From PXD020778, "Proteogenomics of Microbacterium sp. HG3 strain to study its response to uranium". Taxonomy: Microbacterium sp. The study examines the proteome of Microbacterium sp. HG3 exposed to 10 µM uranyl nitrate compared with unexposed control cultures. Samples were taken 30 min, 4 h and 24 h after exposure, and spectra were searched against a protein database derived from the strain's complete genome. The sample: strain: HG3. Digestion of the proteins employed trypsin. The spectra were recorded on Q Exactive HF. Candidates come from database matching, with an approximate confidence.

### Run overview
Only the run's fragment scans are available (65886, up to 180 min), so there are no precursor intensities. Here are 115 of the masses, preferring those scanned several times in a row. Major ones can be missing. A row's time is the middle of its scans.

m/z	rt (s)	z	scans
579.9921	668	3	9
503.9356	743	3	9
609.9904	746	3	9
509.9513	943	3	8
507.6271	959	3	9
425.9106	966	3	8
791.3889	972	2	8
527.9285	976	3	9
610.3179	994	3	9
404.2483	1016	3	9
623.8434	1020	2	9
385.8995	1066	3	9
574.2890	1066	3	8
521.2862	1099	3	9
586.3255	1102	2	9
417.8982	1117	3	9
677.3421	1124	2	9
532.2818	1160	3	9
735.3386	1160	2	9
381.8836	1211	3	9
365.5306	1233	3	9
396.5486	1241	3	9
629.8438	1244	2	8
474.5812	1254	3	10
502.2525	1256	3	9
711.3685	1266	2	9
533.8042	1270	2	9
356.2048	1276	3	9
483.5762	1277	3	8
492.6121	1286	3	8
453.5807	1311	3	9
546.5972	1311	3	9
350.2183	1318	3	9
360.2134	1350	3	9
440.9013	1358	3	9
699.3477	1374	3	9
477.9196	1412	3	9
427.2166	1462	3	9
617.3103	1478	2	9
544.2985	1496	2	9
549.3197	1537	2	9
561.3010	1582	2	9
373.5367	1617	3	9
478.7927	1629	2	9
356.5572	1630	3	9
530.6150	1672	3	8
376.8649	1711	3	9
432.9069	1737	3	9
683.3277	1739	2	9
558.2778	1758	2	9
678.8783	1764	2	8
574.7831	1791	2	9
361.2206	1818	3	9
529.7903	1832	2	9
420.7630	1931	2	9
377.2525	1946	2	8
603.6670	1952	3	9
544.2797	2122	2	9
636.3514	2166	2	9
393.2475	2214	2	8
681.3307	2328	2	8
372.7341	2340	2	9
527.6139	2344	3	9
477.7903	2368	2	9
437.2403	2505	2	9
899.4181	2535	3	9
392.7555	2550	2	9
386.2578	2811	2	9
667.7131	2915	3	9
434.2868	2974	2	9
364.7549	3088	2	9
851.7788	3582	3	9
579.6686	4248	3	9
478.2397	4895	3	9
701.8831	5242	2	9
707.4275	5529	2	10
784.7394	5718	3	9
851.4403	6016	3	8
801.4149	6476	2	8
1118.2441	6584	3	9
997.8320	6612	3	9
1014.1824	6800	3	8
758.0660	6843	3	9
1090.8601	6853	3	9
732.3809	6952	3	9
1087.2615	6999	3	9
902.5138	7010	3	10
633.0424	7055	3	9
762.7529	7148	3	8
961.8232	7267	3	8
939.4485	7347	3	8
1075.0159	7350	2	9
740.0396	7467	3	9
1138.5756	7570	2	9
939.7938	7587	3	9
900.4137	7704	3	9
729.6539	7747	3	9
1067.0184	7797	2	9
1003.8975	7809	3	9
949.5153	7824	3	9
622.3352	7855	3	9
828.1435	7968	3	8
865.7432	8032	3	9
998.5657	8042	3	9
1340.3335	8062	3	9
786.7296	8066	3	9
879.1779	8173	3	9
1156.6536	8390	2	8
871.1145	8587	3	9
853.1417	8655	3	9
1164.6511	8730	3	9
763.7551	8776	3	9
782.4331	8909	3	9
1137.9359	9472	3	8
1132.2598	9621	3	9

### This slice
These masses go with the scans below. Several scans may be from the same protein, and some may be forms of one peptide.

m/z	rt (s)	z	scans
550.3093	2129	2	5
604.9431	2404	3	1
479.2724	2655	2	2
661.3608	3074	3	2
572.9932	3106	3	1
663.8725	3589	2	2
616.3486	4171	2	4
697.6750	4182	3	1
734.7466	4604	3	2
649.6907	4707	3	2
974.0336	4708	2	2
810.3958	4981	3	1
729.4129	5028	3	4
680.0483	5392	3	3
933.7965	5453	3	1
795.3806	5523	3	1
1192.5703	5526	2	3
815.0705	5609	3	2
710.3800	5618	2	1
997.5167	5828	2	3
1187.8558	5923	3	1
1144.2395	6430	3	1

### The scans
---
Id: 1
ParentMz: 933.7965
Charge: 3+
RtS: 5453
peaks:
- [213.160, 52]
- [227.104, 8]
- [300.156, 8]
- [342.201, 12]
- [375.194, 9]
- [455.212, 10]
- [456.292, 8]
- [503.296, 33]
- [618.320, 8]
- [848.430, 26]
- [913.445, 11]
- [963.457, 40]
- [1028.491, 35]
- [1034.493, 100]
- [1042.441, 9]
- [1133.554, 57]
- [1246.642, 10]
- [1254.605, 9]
Putative peptide: IVEAAKADDDPELDALVADMVDKAER
Probability correct: 0.99
Peak labels: {"b2": 213.160, "PE internal": 227.104, "VEA internal": 300.156, "b3": 342.201, "y3": 375.194, "DPEL internal": 455.212, "y4": 503.296, "y5": 618.320, "y7": 848.430, "b9": 913.445, "y8": 963.457, "b10": 1028.491, "y9": 1034.493, "y10": 1133.554, "y11": 1246.642, "b12": 1254.605}

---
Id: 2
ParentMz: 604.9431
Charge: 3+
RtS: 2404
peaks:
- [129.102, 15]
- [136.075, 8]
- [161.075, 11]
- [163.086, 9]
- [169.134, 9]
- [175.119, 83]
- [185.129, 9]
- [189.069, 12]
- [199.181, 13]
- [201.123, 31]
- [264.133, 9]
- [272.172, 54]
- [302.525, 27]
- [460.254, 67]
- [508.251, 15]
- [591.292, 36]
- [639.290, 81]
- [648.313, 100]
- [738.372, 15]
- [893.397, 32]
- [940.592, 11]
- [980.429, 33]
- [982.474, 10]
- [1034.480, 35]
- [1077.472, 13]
Putative peptide: ALEHGMPPSGGMGMGIDR
Probability correct: 0.99
Peak labels: {"GM-28 internal": 161.075, "y1": 175.119, "b2": 185.129, "GM internal": 189.069, "y4": 460.254, "b5": 508.251, "y5": 591.292, "b6": 639.290, "y6": 648.313, "y9": 893.397, "y10": 980.429, "b11": 1034.480, "y11": 1077.472}

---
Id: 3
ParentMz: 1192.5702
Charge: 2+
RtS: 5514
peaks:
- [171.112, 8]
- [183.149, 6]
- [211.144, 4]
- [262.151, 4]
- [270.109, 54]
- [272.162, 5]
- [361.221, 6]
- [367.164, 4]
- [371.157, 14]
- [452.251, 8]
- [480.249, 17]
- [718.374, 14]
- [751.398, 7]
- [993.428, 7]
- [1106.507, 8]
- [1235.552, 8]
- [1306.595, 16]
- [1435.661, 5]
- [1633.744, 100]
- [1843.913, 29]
Putative peptide: GLTPGDPLPTEAELC[+57.0215]DELDVSR
Probability correct: 0.99
Peak labels: {"b2": 171.112, "PL-28 internal": 183.149, "PL internal": 211.144, "y2": 262.151, "PGD internal": 270.109, "b3": 272.162, "y3": 361.221, "PGDP internal": 367.164, "TPGD internal": 371.157, "PGDPL internal": 480.249, "y6": 718.374, "b8": 751.398, "y8": 993.428, "y9": 1106.507, "y10": 1235.552, "y11": 1306.595, "y12": 1435.661, "y14": 1633.744}

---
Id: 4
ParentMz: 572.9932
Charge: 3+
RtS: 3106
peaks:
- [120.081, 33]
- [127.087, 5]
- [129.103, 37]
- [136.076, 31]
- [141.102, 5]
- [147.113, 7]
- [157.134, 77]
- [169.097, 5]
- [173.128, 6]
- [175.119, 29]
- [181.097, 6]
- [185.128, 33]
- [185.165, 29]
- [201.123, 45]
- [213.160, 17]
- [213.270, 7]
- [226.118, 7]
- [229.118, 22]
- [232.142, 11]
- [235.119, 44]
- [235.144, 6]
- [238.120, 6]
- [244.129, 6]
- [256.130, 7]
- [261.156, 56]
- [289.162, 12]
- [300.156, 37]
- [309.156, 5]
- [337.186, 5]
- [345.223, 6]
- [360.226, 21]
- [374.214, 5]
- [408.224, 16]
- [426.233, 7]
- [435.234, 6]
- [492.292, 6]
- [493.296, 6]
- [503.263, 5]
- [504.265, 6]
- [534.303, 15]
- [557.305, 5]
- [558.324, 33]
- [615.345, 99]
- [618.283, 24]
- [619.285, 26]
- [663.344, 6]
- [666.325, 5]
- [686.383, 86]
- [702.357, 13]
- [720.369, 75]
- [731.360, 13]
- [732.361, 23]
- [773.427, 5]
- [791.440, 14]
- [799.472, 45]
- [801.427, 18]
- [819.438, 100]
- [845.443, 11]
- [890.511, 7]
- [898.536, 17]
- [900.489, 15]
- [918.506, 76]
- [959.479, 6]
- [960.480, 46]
Putative peptide: HPSLVEGVVLAGPTVNK
Probability correct: 0.99
Peak labels: {"y1-18": 129.103, "y1": 147.113, "SL-28 internal": 173.128, "LV-28 internal": 185.165, "SL internal": 201.123, "LV internal": 213.160, "AGP internal": 226.118, "VE internal": 229.118, "b2": 235.119, "GPT-18 internal": 238.120, "y2-17": 244.129, "GPT internal": 256.130, "y2": 261.156, "y3": 360.226, "b4": 435.234, "b5": 534.303, "y5": 558.324, "y6": 615.345, "b6": 663.344, "y7": 686.383, "b7-18": 702.357, "b7": 720.369, "a8": 791.440, "y8": 799.472, "b8-18": 801.427, "b8": 819.438, "a9": 890.511, "y9": 898.536, "b9-18": 900.489, "b9": 918.506}
Likely interfering peptide: AIDLIDEAGAR/2 at m/z 572.30, with y1 175.119, b2 185.128, b3 300.156, y4 374.214, y6 618.283, y9 959.479

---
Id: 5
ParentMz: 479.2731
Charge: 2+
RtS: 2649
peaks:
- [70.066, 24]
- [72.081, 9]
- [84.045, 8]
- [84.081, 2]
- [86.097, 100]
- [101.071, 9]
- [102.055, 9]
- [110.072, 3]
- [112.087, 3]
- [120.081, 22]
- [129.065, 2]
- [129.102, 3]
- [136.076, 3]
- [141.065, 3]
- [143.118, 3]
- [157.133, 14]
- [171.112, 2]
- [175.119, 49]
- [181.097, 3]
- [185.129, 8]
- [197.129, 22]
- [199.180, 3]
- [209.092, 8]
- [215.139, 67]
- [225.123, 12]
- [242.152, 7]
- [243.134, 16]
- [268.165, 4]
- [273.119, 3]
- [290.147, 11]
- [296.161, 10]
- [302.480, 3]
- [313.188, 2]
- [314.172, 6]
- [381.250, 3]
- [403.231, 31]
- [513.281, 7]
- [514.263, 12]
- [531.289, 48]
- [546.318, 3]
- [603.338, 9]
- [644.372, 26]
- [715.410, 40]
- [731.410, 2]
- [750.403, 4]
Putative peptide: ELALQIDR
Probability correct: 0.99
Peak labels: {"E-18 immonium": 84.045, "L/I immonium": 86.097, "Q immonium": 101.071, "a1": 102.055, "R-17 immonium": 112.087, "LA-28 internal": 157.133, "y1": 175.119, "LA internal": 185.129, "a2": 215.139, "b2-18": 225.123, "LQ internal": 242.152, "b2": 243.134, "y2-17": 273.119, "y2": 290.147, "b3-18": 296.161, "ALQ internal": 313.188, "b3": 314.172, "y3": 403.231, "y4-18": 513.281, "y4-17": 514.263, "y4": 531.289, "y5": 644.372, "y6": 715.410}

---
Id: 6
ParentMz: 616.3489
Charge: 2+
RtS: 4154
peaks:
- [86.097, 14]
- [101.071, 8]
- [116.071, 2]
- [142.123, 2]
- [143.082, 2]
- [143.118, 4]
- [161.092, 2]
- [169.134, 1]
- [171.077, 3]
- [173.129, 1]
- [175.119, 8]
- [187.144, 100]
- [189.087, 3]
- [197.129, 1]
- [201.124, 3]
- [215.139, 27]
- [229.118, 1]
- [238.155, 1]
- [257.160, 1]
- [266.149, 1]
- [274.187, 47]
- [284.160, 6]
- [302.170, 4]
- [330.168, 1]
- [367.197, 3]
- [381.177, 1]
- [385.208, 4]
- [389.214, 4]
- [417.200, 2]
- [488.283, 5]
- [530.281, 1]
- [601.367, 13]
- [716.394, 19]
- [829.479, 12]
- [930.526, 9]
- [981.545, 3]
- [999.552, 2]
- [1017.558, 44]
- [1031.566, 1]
Putative peptide: TLSTLDIVDVR
Probability correct: 0.99
Peak labels: {"L/I immonium": 86.097, "ST-28 internal": 161.092, "ST-18 internal": 171.077, "LS-28 internal": 173.129, "y1": 175.119, "a2": 187.144, "ST internal": 189.087, "b2-18": 197.129, "LS internal": 201.124, "b2": 215.139, "LD internal": 229.118, "y2-17": 257.160, "y2": 274.187, "b3-18": 284.160, "b3": 302.170, "TLD internal": 330.168, "b4-18": 385.208, "y3": 389.214, "STLD internal": 417.200, "y4": 488.283, "y5": 601.367, "y6": 716.394, "y7": 829.479, "y8": 930.526, "y9-18": 999.552, "y9": 1017.558}

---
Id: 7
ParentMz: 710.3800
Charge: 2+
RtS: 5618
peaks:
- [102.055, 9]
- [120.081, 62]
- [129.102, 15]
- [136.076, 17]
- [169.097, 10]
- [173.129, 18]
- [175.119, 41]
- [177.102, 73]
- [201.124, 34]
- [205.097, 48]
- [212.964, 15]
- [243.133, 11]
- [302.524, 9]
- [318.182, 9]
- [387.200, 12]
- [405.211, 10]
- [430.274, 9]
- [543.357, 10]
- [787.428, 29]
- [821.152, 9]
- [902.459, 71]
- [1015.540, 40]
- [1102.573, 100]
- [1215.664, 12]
Putative peptide: GFLSLDDEIAAIR
Probability correct: 0.99
Peak labels: {"E immonium": 102.055, "F immonium": 120.081, "LS-28 internal": 173.129, "y1": 175.119, "a2": 177.102, "LS internal": 201.124, "b2": 205.097, "EI internal": 243.133, "b3": 318.182, "b4-18": 387.200, "b4": 405.211, "y4": 430.274, "y5": 543.357, "y7": 787.428, "y8": 902.459, "y9": 1015.540, "y10": 1102.573, "y11": 1215.664}

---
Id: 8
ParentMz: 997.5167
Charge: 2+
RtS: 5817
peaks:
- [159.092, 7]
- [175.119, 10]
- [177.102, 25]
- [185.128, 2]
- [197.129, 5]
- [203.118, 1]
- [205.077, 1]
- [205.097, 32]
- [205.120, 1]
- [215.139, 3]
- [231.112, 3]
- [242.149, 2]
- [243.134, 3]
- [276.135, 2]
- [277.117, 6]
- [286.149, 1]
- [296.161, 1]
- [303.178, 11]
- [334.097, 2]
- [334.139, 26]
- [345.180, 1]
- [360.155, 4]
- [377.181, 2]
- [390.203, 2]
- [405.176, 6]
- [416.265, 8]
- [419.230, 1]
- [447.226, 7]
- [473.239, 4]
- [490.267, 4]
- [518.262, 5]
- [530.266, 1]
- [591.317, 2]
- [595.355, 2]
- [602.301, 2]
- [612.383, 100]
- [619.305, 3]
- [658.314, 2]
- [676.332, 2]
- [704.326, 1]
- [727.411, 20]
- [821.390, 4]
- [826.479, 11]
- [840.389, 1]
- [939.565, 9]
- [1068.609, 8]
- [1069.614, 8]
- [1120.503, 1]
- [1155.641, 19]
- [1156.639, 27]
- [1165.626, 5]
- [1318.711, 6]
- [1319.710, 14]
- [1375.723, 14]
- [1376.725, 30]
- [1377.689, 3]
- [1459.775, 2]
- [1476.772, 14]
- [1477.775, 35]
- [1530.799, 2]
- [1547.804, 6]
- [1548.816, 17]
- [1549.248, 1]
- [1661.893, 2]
Putative peptide: GFELATGYSELVDPVIQR
Probability correct: 0.99
Peak labels: {"y1": 175.119, "a2": 177.102, "LA internal": 185.128, "PV internal": 197.129, "b2": 205.097, "EL-28 internal": 215.139, "IQ internal": 242.149, "EL internal": 243.134, "FE internal": 277.117, "y2-17": 286.149, "y2": 303.178, "b3": 334.139, "FEL internal": 390.203, "y3": 416.265, "a4": 419.230, "b4": 447.226, "a5": 490.267, "b5": 518.262, "a6": 591.317, "y5-17": 595.355, "y5": 612.383, "b6": 619.305, "b7": 676.332, "y6": 727.411, "b8-18": 821.390, "y7": 826.479, "y8": 939.565, "y9": 1068.609, "y9 iso1": 1069.614, "y10": 1155.641, "y10 iso1": 1156.639, "y11": 1318.711, "y12": 1375.723, "y13": 1476.772, "y14": 1547.804}

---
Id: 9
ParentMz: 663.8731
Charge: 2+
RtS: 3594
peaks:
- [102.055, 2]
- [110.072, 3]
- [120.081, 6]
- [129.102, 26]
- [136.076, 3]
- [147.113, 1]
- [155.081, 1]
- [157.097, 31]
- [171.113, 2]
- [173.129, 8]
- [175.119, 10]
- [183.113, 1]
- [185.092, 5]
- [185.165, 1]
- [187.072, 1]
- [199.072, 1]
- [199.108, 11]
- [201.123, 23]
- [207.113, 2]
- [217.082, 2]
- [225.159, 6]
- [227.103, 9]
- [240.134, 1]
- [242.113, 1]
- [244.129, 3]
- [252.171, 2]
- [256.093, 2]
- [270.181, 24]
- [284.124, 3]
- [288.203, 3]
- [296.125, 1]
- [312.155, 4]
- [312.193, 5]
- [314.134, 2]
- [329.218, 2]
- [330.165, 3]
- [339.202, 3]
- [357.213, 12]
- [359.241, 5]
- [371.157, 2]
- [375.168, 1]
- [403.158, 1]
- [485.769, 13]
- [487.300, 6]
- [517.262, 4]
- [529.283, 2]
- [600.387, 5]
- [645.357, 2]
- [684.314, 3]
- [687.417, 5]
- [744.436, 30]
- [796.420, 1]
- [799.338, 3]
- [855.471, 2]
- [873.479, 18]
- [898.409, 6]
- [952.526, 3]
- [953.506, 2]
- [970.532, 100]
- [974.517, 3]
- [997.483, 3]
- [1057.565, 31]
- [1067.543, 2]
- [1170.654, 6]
Putative peptide: GVLSPEGSLQALR
Probability correct: 0.99
Peak labels: {"E immonium": 102.055, "a2": 129.102, "b2": 157.097, "LS-28 internal": 173.129, "y1": 175.119, "LS-18 internal": 183.113, "SP internal": 185.092, "EG internal": 187.072, "PE-28 internal": 199.108, "LS internal": 201.123, "PE internal": 227.103, "b3-18": 252.171, "b3": 270.181, "PEG internal": 284.124, "y2": 288.203, "SPE-18 internal": 296.125, "SPE internal": 314.134, "a4": 329.218, "b4-18": 339.202, "b4": 357.213, "y3": 359.241, "SPEG internal": 371.157, "y9^2": 485.769, "y4": 487.300, "y10^2": 529.283, "y5": 600.387, "y6": 687.417, "y7": 744.436, "y8-18": 855.471, "y8": 873.479, "y9-18": 952.526, "y9-17": 953.506, "y9": 970.532, "y10": 1057.565, "y11": 1170.654}

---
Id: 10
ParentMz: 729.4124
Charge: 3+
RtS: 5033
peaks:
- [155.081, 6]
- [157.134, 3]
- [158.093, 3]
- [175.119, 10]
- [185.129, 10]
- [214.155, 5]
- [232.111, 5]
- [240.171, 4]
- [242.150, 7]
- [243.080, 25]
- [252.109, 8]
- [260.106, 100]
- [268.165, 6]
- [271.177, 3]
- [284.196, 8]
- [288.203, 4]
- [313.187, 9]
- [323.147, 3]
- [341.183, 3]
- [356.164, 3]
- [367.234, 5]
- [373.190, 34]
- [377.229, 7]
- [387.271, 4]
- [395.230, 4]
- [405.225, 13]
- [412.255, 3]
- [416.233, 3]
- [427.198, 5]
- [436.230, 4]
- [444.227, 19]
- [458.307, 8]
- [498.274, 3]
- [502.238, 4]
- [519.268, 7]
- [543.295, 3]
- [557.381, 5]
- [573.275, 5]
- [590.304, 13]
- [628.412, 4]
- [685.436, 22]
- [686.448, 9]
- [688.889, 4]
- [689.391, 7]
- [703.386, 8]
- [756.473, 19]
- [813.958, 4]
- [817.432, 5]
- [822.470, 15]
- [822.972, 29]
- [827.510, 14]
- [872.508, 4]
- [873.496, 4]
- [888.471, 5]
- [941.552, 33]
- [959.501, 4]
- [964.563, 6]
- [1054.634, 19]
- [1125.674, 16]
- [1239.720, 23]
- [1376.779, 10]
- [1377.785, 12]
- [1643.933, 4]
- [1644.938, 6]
Putative peptide: MQLAVPGIHNAINAAGAVAVLR
Probability correct: 0.99
Peak labels: {"PG internal": 155.081, "LA-28 internal": 157.134, "y1-17": 158.093, "y1": 175.119, "LA internal": 185.129, "QL-28 internal": 214.155, "a2": 232.111, "QL internal": 242.150, "b2-17": 243.080, "HN internal": 252.109, "b2": 260.106, "AVP internal": 268.165, "y2-17": 271.177, "LAV internal": 284.196, "y2": 288.203, "QLA internal": 313.187, "HNA internal": 323.147, "b3-17": 356.164, "VPGI internal": 367.234, "b3": 373.190, "y3": 387.271, "PGIH internal": 405.225, "QLAV internal": 412.255, "a4": 416.233, "b4-17": 427.198, "IHNA internal": 436.230, "b4": 444.227, "y4": 458.307, "PGIHN internal": 519.268, "b5": 543.295, "y5": 557.381, "PGIHNA internal": 590.304, "y6": 628.412, "y7": 685.436, "y14^2": 688.889, "y14^2 iso1": 689.391, "y8": 756.473, "y17-17^2": 813.958, "y17^2": 822.470, "y17^2 iso1": 822.972, "y9": 827.510, "y10": 941.552, "y11": 1054.634, "y12": 1125.674, "y13": 1239.720, "y14": 1376.779, "y14 iso1": 1377.785, "y17": 1643.933, "y17 iso1": 1644.938}

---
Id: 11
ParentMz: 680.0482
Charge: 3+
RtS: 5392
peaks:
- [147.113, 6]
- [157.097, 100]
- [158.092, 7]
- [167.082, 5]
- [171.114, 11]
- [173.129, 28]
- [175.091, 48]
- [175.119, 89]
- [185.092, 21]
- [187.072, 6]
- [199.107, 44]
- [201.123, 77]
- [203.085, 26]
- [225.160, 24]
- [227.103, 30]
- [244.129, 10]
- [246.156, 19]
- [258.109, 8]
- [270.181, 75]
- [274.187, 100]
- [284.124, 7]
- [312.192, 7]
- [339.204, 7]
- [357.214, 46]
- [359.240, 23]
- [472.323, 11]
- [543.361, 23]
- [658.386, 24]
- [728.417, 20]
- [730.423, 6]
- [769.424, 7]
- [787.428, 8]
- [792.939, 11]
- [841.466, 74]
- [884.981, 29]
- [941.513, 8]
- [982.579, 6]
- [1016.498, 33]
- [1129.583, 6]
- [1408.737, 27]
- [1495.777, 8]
Against scan 9, the neutral mass is about 711.39 Da heavier. Shared peaks include scan 9's b2, b3, b4 and y1. Moved by the same mass, divided by the ion's charge: that scan's y9^2 to 841.466 (y15^2 here), y10^2 to 884.981 (y16^2 here).
Putative peptide: GVLSPEGSLQALREVVEVR
Probability correct: 0.90
Peak labels: {"b2": 157.097, "y1-17": 158.092, "SP-18 internal": 167.082, "LS-28 internal": 173.129, "y1": 175.119, "SP internal": 185.092, "EG internal": 187.072, "PE-28 internal": 199.107, "LS internal": 201.123, "PE internal": 227.103, "b3": 270.181, "y2": 274.187, "PEG internal": 284.124, "b4-18": 339.204, "b4": 357.214, "y13^2": 728.417, "y14^2": 792.939, "y15^2": 841.466, "y16^2": 884.981}

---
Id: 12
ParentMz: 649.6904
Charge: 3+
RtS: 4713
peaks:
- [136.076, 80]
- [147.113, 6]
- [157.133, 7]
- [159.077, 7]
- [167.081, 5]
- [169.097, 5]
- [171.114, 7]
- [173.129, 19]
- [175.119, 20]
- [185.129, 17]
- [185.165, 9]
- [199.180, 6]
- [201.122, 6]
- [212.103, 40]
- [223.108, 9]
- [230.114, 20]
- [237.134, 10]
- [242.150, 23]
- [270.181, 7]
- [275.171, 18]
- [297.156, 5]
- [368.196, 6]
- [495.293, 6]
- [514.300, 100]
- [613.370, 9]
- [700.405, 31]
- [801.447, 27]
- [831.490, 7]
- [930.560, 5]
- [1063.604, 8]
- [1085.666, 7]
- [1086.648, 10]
Putative peptide: ASALGLALAGASYTSVPAAGAK
Probability correct: 0.90
Peak labels: {"Y immonium": 136.076, "y1": 147.113, "AL-28 internal": 157.133, "b2": 159.077, "PA internal": 169.097, "LG internal": 171.114, "AL internal": 185.129, "y2-17": 201.122, "b3-18": 212.103, "b3": 230.114, "ALG internal": 242.150, "y3": 275.171, "PAAG internal": 297.156, "PAAGA internal": 368.196, "b6-18": 495.293, "y6": 514.300, "y7": 613.370, "y8": 700.405, "y9": 801.447}

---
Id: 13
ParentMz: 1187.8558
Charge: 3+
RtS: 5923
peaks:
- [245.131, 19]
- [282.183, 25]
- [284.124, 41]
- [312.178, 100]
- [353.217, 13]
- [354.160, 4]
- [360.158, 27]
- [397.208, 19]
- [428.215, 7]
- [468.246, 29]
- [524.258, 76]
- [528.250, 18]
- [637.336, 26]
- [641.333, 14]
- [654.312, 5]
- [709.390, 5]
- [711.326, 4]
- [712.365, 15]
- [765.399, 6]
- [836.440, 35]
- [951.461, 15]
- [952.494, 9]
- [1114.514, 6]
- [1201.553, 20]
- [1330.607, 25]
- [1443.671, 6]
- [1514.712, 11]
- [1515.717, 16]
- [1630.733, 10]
Putative peptide: MIDPALADAGLGDAEDDDFDAIESYDAQLPDHR
Probability correct: 0.99
Peak labels: {"b2": 245.131, "PAL internal": 282.183, "DPA internal": 284.124, "y2": 312.178, "PALA internal": 353.217, "b3": 360.158, "IDPA internal": 397.208, "DAQL internal": 428.215, "PALAD internal": 468.246, "y4": 524.258, "b5": 528.250, "y5": 637.336, "b6": 641.333, "b7": 712.365, "y6": 765.399, "y7": 836.440, "y8": 951.461, "y9": 1114.514, "y10": 1201.553, "y11": 1330.607, "y12": 1443.671, "y13": 1514.712, "y13 iso1": 1515.717}

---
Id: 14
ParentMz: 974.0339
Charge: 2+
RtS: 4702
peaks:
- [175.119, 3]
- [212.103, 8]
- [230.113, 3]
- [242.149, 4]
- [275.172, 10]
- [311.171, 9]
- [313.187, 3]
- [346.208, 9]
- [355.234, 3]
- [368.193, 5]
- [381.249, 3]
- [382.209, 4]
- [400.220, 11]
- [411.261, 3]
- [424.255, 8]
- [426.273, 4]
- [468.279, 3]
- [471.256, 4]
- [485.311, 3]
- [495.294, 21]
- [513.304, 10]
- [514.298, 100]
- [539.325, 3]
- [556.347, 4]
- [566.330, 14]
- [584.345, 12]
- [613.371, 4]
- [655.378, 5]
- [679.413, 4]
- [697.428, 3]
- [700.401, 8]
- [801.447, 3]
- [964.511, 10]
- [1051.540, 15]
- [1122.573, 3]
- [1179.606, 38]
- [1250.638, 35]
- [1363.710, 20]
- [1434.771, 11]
Same neutral mass as scan 12, in a different charge state and at about the same time. Shared peaks include scan 12's b3, y3, y6, y7, y8 and y9.
Putative peptide: ASALGLALAGASYTSVPAAGAK
Probability correct: 0.99
Peak labels: {"b3-18": 212.103, "b3": 230.113, "ALG internal": 242.149, "y3": 275.172, "ALAG internal": 313.187, "y4": 346.208, "ALGL internal": 355.234, "PAAGA internal": 368.193, "b5-18": 382.209, "b5": 400.220, "a6": 485.311, "b6-18": 495.294, "b6": 513.304, "y6": 514.298, "a7": 556.347, "b7-18": 566.330, "b7": 584.345, "y7": 613.371, "b8-18": 679.413, "b8": 697.428, "y8": 700.401, "y9": 801.447, "y10": 964.511, "y11": 1051.540, "y12": 1122.573, "y13": 1179.606, "y14": 1250.638, "y15": 1363.710, "y16": 1434.771}

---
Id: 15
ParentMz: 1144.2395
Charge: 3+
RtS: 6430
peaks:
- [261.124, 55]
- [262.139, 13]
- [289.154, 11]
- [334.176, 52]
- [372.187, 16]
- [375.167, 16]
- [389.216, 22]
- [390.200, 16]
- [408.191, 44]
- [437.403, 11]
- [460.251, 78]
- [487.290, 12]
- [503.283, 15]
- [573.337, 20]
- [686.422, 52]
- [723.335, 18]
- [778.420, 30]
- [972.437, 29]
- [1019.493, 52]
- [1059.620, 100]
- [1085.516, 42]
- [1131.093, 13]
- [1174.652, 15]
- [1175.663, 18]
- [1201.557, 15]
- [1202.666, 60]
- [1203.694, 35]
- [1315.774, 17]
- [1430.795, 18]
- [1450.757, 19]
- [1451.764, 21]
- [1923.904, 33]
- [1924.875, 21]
Putative peptide: no confident match
Part of the spectrum fits: GYINPYFVTDPERQEAVFEDPYILIANQK/3 at m/z 1143.91, with b3 334.176, y3 389.216, y4 460.251, y5 573.337, y6 686.422, y9 1059.620, y10 1174.652, y12 1450.757

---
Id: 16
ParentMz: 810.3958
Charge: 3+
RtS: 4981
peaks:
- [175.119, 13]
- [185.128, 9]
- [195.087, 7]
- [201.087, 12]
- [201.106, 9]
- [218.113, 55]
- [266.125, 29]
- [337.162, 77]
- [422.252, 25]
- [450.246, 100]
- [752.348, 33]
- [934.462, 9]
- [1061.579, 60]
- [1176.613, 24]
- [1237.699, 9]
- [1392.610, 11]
Putative peptide: HGHGTYVGPM[+15.9949]SLDPMVEALVFR
Probability correct: 0.60
Peak labels: {"y1": 175.119, "b2": 195.087, "b7": 752.348, "y9": 1061.579, "y10": 1176.613}

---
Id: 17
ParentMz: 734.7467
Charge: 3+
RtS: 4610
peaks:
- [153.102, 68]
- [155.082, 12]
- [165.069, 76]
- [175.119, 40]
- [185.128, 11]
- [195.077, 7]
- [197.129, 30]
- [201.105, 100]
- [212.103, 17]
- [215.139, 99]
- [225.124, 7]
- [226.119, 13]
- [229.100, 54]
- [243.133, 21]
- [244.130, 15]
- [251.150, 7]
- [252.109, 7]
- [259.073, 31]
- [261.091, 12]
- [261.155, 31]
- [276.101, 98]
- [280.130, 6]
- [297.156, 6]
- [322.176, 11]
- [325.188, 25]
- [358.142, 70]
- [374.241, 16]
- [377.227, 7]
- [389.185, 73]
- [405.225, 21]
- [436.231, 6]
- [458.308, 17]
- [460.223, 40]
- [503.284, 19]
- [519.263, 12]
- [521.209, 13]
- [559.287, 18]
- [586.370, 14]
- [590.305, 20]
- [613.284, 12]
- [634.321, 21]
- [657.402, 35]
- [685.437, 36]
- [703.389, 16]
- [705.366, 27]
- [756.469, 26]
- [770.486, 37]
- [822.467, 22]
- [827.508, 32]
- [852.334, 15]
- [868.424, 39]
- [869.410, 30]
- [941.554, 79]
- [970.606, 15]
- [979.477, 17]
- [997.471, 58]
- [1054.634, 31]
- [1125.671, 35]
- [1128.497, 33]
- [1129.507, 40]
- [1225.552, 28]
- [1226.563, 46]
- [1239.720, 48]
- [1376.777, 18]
Against scan 10, the neutral mass is about 16.00 Da heavier. Recurring here: scan 10's y8, y9, y10, y11, y12, y13, y14 and y17^2. Moved by the same mass: scan 10's b2 to 276.101, b3 to 389.185, b4 to 460.223, b5 to 559.287.
Putative peptide: M[+15.9949]QLAVPGIHNAINAAGAVAVLR
Probability correct: 0.99
Peak labels: {"y1": 175.119, "b2-64": 212.103, "b2-17": 259.073, "b2": 276.101, "b3-64": 325.188, "b3": 389.185, "PGIH internal": 405.225, "IHNA internal": 436.231, "y4": 458.308, "b4": 460.223, "PGIHN internal": 519.263, "b5": 559.287, "PGIHNA internal": 590.305, "y7": 685.437, "y8": 756.469, "y17^2": 822.467, "y9": 827.508, "y10": 941.554, "y11": 1054.634, "y12": 1125.671, "y13": 1239.720, "y14": 1376.777}
Likely interfering peptide: ELPMEYAMELNK/2 at m/z 734.35, with b2 243.133, y2 261.155, y3 374.241, y4 503.284, y5 634.321, y7 868.424, y8 997.471, y10 1225.552

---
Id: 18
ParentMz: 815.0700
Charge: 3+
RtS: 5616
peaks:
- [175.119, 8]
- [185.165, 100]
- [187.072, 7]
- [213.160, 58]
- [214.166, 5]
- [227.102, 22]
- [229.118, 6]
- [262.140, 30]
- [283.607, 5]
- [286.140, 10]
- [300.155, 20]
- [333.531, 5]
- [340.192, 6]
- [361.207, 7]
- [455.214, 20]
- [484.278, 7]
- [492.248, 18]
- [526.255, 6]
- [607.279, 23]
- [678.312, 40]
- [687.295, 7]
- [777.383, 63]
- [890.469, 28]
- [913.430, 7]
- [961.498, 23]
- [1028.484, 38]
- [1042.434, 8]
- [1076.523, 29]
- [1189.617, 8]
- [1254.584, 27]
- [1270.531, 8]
Relative to scan 1, the neutral mass is about 356.18 Da lighter. Shared peaks include scan 1's b2, b10 and b12. Shifted by that mass: scan 1's y5 to 262.140 (y2 here), y7 to 492.248 (y4 here), y8 to 607.279 (y5 here), y9 to 678.312 (y6 here), y10 to 777.383 (y7 here).
Putative peptide: IVEAAKADDDPELDALVADMVDK
Probability correct: 0.99
Peak labels: {"a2": 185.165, "AD internal": 187.072, "b2": 213.160, "PE internal": 227.102, "VE internal": 229.118, "y2": 262.140, "VAD internal": 286.140, "VEA internal": 300.155, "y3": 361.207, "DPEL internal": 455.214, "b5": 484.278, "y4": 492.248, "PELDA internal": 526.255, "y5": 607.279, "y6": 678.312, "y7": 777.383, "y8": 890.469, "y9": 961.498, "b10": 1028.484, "y10": 1076.523, "y11": 1189.617, "b12": 1254.584}

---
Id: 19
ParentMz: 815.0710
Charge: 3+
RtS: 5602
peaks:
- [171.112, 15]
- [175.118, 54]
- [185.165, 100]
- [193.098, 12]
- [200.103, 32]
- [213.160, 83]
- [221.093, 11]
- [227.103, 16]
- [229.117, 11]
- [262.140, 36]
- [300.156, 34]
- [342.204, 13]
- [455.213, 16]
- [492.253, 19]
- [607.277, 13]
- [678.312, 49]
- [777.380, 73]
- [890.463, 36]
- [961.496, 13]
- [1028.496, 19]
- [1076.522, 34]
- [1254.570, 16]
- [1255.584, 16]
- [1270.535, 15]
Same precursor as scan 18 and at about the same time. Recurring here: scan 18's y2, y4, y5, y6, y7, y8, y9 and y10.
Putative peptide: IVEAAKADDDPELDALVADMVDK
Probability correct: 0.99
Peak labels: {"VA internal": 171.112, "a2": 185.165, "b2": 213.160, "PE internal": 227.103, "VE internal": 229.117, "y2": 262.140, "VEA internal": 300.156, "b3": 342.204, "DPEL internal": 455.213, "y4": 492.253, "y5": 607.277, "y6": 678.312, "y7": 777.380, "y8": 890.463, "y9": 961.496, "b10": 1028.496, "y10": 1076.522, "b12": 1254.570, "b12 iso1": 1255.584}

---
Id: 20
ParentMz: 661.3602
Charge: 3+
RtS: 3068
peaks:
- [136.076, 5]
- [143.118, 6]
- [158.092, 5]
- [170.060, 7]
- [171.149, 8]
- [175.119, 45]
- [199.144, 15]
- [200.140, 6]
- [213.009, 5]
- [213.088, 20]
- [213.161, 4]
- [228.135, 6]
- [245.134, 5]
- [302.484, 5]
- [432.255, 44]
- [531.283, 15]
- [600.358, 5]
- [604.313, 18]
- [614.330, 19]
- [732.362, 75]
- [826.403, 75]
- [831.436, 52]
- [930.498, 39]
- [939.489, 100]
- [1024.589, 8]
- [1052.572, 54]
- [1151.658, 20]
Putative peptide: RAVASEPDLIVVAGGDGTVR
Probability correct: 0.90
Peak labels: {"y1-17": 158.092, "VV-28 internal": 171.149, "y1": 175.119, "VV internal": 199.144, "PD internal": 213.088, "IV internal": 213.161, "VAG internal": 228.135, "y4": 432.255, "b6": 614.330, "y8": 732.362, "b8": 826.403, "y9": 831.436, "y10": 930.498, "b9": 939.489, "b10": 1052.572}

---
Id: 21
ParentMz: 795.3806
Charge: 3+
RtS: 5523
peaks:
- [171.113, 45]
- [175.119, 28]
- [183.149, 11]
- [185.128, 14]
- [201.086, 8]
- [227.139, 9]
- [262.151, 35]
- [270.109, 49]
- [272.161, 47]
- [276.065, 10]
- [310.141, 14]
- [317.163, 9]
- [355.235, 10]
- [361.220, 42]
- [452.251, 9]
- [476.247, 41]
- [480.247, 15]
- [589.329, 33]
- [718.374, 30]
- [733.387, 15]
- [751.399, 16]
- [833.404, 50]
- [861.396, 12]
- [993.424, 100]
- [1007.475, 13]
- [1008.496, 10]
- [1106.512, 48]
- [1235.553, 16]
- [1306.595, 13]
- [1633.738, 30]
The same neutral mass as scan 3, in a different charge state and at about the same time. The peaks in common include that scan's y2, y3, y6, y8, y9, y10, y11 and y14.
Putative peptide: GLTPGDPLPTEAELC[+57.0215]DELDVSR
Probability correct: 0.99
Peak labels: {"b2": 171.113, "y1": 175.119, "EA internal": 201.086, "y2": 262.151, "PGD internal": 270.109, "b3": 272.161, "C[+57.0215]D internal": 276.065, "y3": 361.220, "y4": 476.247, "PGDPL internal": 480.247, "y5": 589.329, "y6": 718.374, "b8-18": 733.387, "b8": 751.399, "y7": 833.404, "y8": 993.424, "y9": 1106.512, "y10": 1235.553, "y11": 1306.595, "y14": 1633.738}

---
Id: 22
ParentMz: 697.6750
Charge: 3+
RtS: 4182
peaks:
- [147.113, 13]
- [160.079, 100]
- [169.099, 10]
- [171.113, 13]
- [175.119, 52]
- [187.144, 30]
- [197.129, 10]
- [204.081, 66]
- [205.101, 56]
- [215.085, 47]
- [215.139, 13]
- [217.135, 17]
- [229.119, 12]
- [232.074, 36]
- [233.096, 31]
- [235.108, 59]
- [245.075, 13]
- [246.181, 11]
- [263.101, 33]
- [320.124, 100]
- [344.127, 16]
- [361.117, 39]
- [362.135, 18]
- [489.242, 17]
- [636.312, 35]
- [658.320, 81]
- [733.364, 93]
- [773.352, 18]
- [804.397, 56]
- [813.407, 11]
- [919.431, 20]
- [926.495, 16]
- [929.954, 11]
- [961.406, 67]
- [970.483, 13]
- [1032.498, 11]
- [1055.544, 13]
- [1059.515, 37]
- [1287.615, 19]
Putative peptide: MTELLDRAEIDAPFENAR
Probability correct: 0.99
Peak labels: {"y1": 175.119, "a2": 205.101, "b2-18": 215.085, "b2": 233.096, "b3-18": 344.127, "b3": 362.135, "y4": 489.242, "y5": 636.312, "y6": 733.364, "y7": 804.397, "y8": 919.431, "y16^2": 929.954, "y9": 1032.498, "b9": 1059.515, "b11": 1287.615}

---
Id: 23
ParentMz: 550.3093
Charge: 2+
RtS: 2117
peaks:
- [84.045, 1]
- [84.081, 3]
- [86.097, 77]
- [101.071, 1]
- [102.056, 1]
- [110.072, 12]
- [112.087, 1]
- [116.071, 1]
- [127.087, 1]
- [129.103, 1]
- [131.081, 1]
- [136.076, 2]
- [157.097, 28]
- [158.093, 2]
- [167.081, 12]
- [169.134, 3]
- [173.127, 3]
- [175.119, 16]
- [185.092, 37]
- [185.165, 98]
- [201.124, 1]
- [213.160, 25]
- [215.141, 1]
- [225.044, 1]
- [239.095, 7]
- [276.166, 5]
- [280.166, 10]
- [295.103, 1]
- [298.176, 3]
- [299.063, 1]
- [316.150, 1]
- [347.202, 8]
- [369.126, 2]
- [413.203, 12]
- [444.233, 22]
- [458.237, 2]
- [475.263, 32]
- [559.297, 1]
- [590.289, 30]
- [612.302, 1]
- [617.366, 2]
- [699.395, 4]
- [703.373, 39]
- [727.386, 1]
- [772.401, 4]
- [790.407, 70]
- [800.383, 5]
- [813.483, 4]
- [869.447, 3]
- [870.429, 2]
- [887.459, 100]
Putative peptide: VIPSLDQATR
Probability correct: 0.99
Peak labels: {"Q-17 immonium": 84.045, "L/I immonium": 86.097, "Q immonium": 101.071, "R-17 immonium": 112.087, "PS-28 internal": 157.097, "y1-17": 158.093, "PS-18 internal": 167.081, "SL-28 internal": 173.127, "y1": 175.119, "PS internal": 185.092, "a2": 185.165, "SL internal": 201.124, "b2": 213.160, "y2": 276.166, "IPS-18 internal": 280.166, "IPS internal": 298.176, "SLD internal": 316.150, "y3": 347.202, "PSLD internal": 413.203, "y8^2": 444.233, "y4-17": 458.237, "y4": 475.263, "y5": 590.289, "PSLDQA internal": 612.302, "y6": 703.373, "y7-18": 772.401, "y7": 790.407, "y8-18": 869.447, "y8-17": 870.429, "y8": 887.459}

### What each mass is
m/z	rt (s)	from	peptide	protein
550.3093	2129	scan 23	VIPSLDQATR	-
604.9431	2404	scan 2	ALEHGMPPSGGMGMGIDR	lysS
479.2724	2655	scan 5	ELALQIDR	DEAD/DEAH box helicase (A0AAD3X2T5)
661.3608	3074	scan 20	RAVASEPDLIVVAGGDGTVR	-
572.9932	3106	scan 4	HPSLVEGVVLAGPTVNK	-
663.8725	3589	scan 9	GVLSPEGSLQALR	Transcriptional regulator (A0A4Y4B0Z3)
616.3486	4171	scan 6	TLSTLDIVDVR	Transcriptional regulator (A0A4Y4B0Z3)
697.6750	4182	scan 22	MTELLDRAEIDAPFENAR	DEAD/DEAH box helicase (A0AAD3X2T5)
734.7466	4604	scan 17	M[+15.9949]QLAVPGIHNAINAAGAVAVLR	-
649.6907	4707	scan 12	ASALGLALAGASYTSVPAAGAK	-
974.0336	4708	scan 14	ASALGLALAGASYTSVPAAGAK	-
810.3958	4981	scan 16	HGHGTYVGPM[+15.9949]SLDPMVEALVFR (uncertain)	Transcriptional regulator (A0A4Y4B0Z3), if the peptide is right
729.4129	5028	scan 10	MQLAVPGIHNAINAAGAVAVLR	-
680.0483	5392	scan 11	GVLSPEGSLQALREVVEVR	Transcriptional regulator (A0A4Y4B0Z3)
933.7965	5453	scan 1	IVEAAKADDDPELDALVADMVDKAER	Transcriptional regulator (A0A4Y4B0Z3)
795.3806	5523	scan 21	GLTPGDPLPTEAELC[+57.0215]DELDVSR	Transcriptional regulator (A0A4Y4B0Z3)
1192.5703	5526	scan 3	GLTPGDPLPTEAELC[+57.0215]DELDVSR	Transcriptional regulator (A0A4Y4B0Z3)
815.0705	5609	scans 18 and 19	IVEAAKADDDPELDALVADMVDK	Transcriptional regulator (A0A4Y4B0Z3)
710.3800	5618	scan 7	GFLSLDDEIAAIR	-
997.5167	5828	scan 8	GFELATGYSELVDPVIQR	lysS
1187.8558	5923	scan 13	MIDPALADAGLGDAEDDDFDAIESYDAQLPDHR	-
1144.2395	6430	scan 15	not assigned	-

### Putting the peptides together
- Scans 1, 3, 6, 9, 11, 18, 19 and 21: 6 peptides of Transcriptional regulator (MLI01_02730, A0A4Y4B0Z3, Microbacterium maritypicum). These scans cover residues 18-39, 48-58, 81-99 and 110-135 of its 231 residues. Scan 16 may belong here too.
- Scans 2 and 8: 2 peptides of Lysine--tRNA ligase (lysS, A0ACD4B866, Microbacterium maritypicum). These scans cover residues 429-446 and 473-490 of its 510 residues.
- Scans 5 and 22: 2 peptides of DEAD/DEAH box helicase (F6W70_11925, A0AAD3X2T5, Microbacterium maritypicum). These scans cover residues 451-458 and 720-737 of its 758 residues.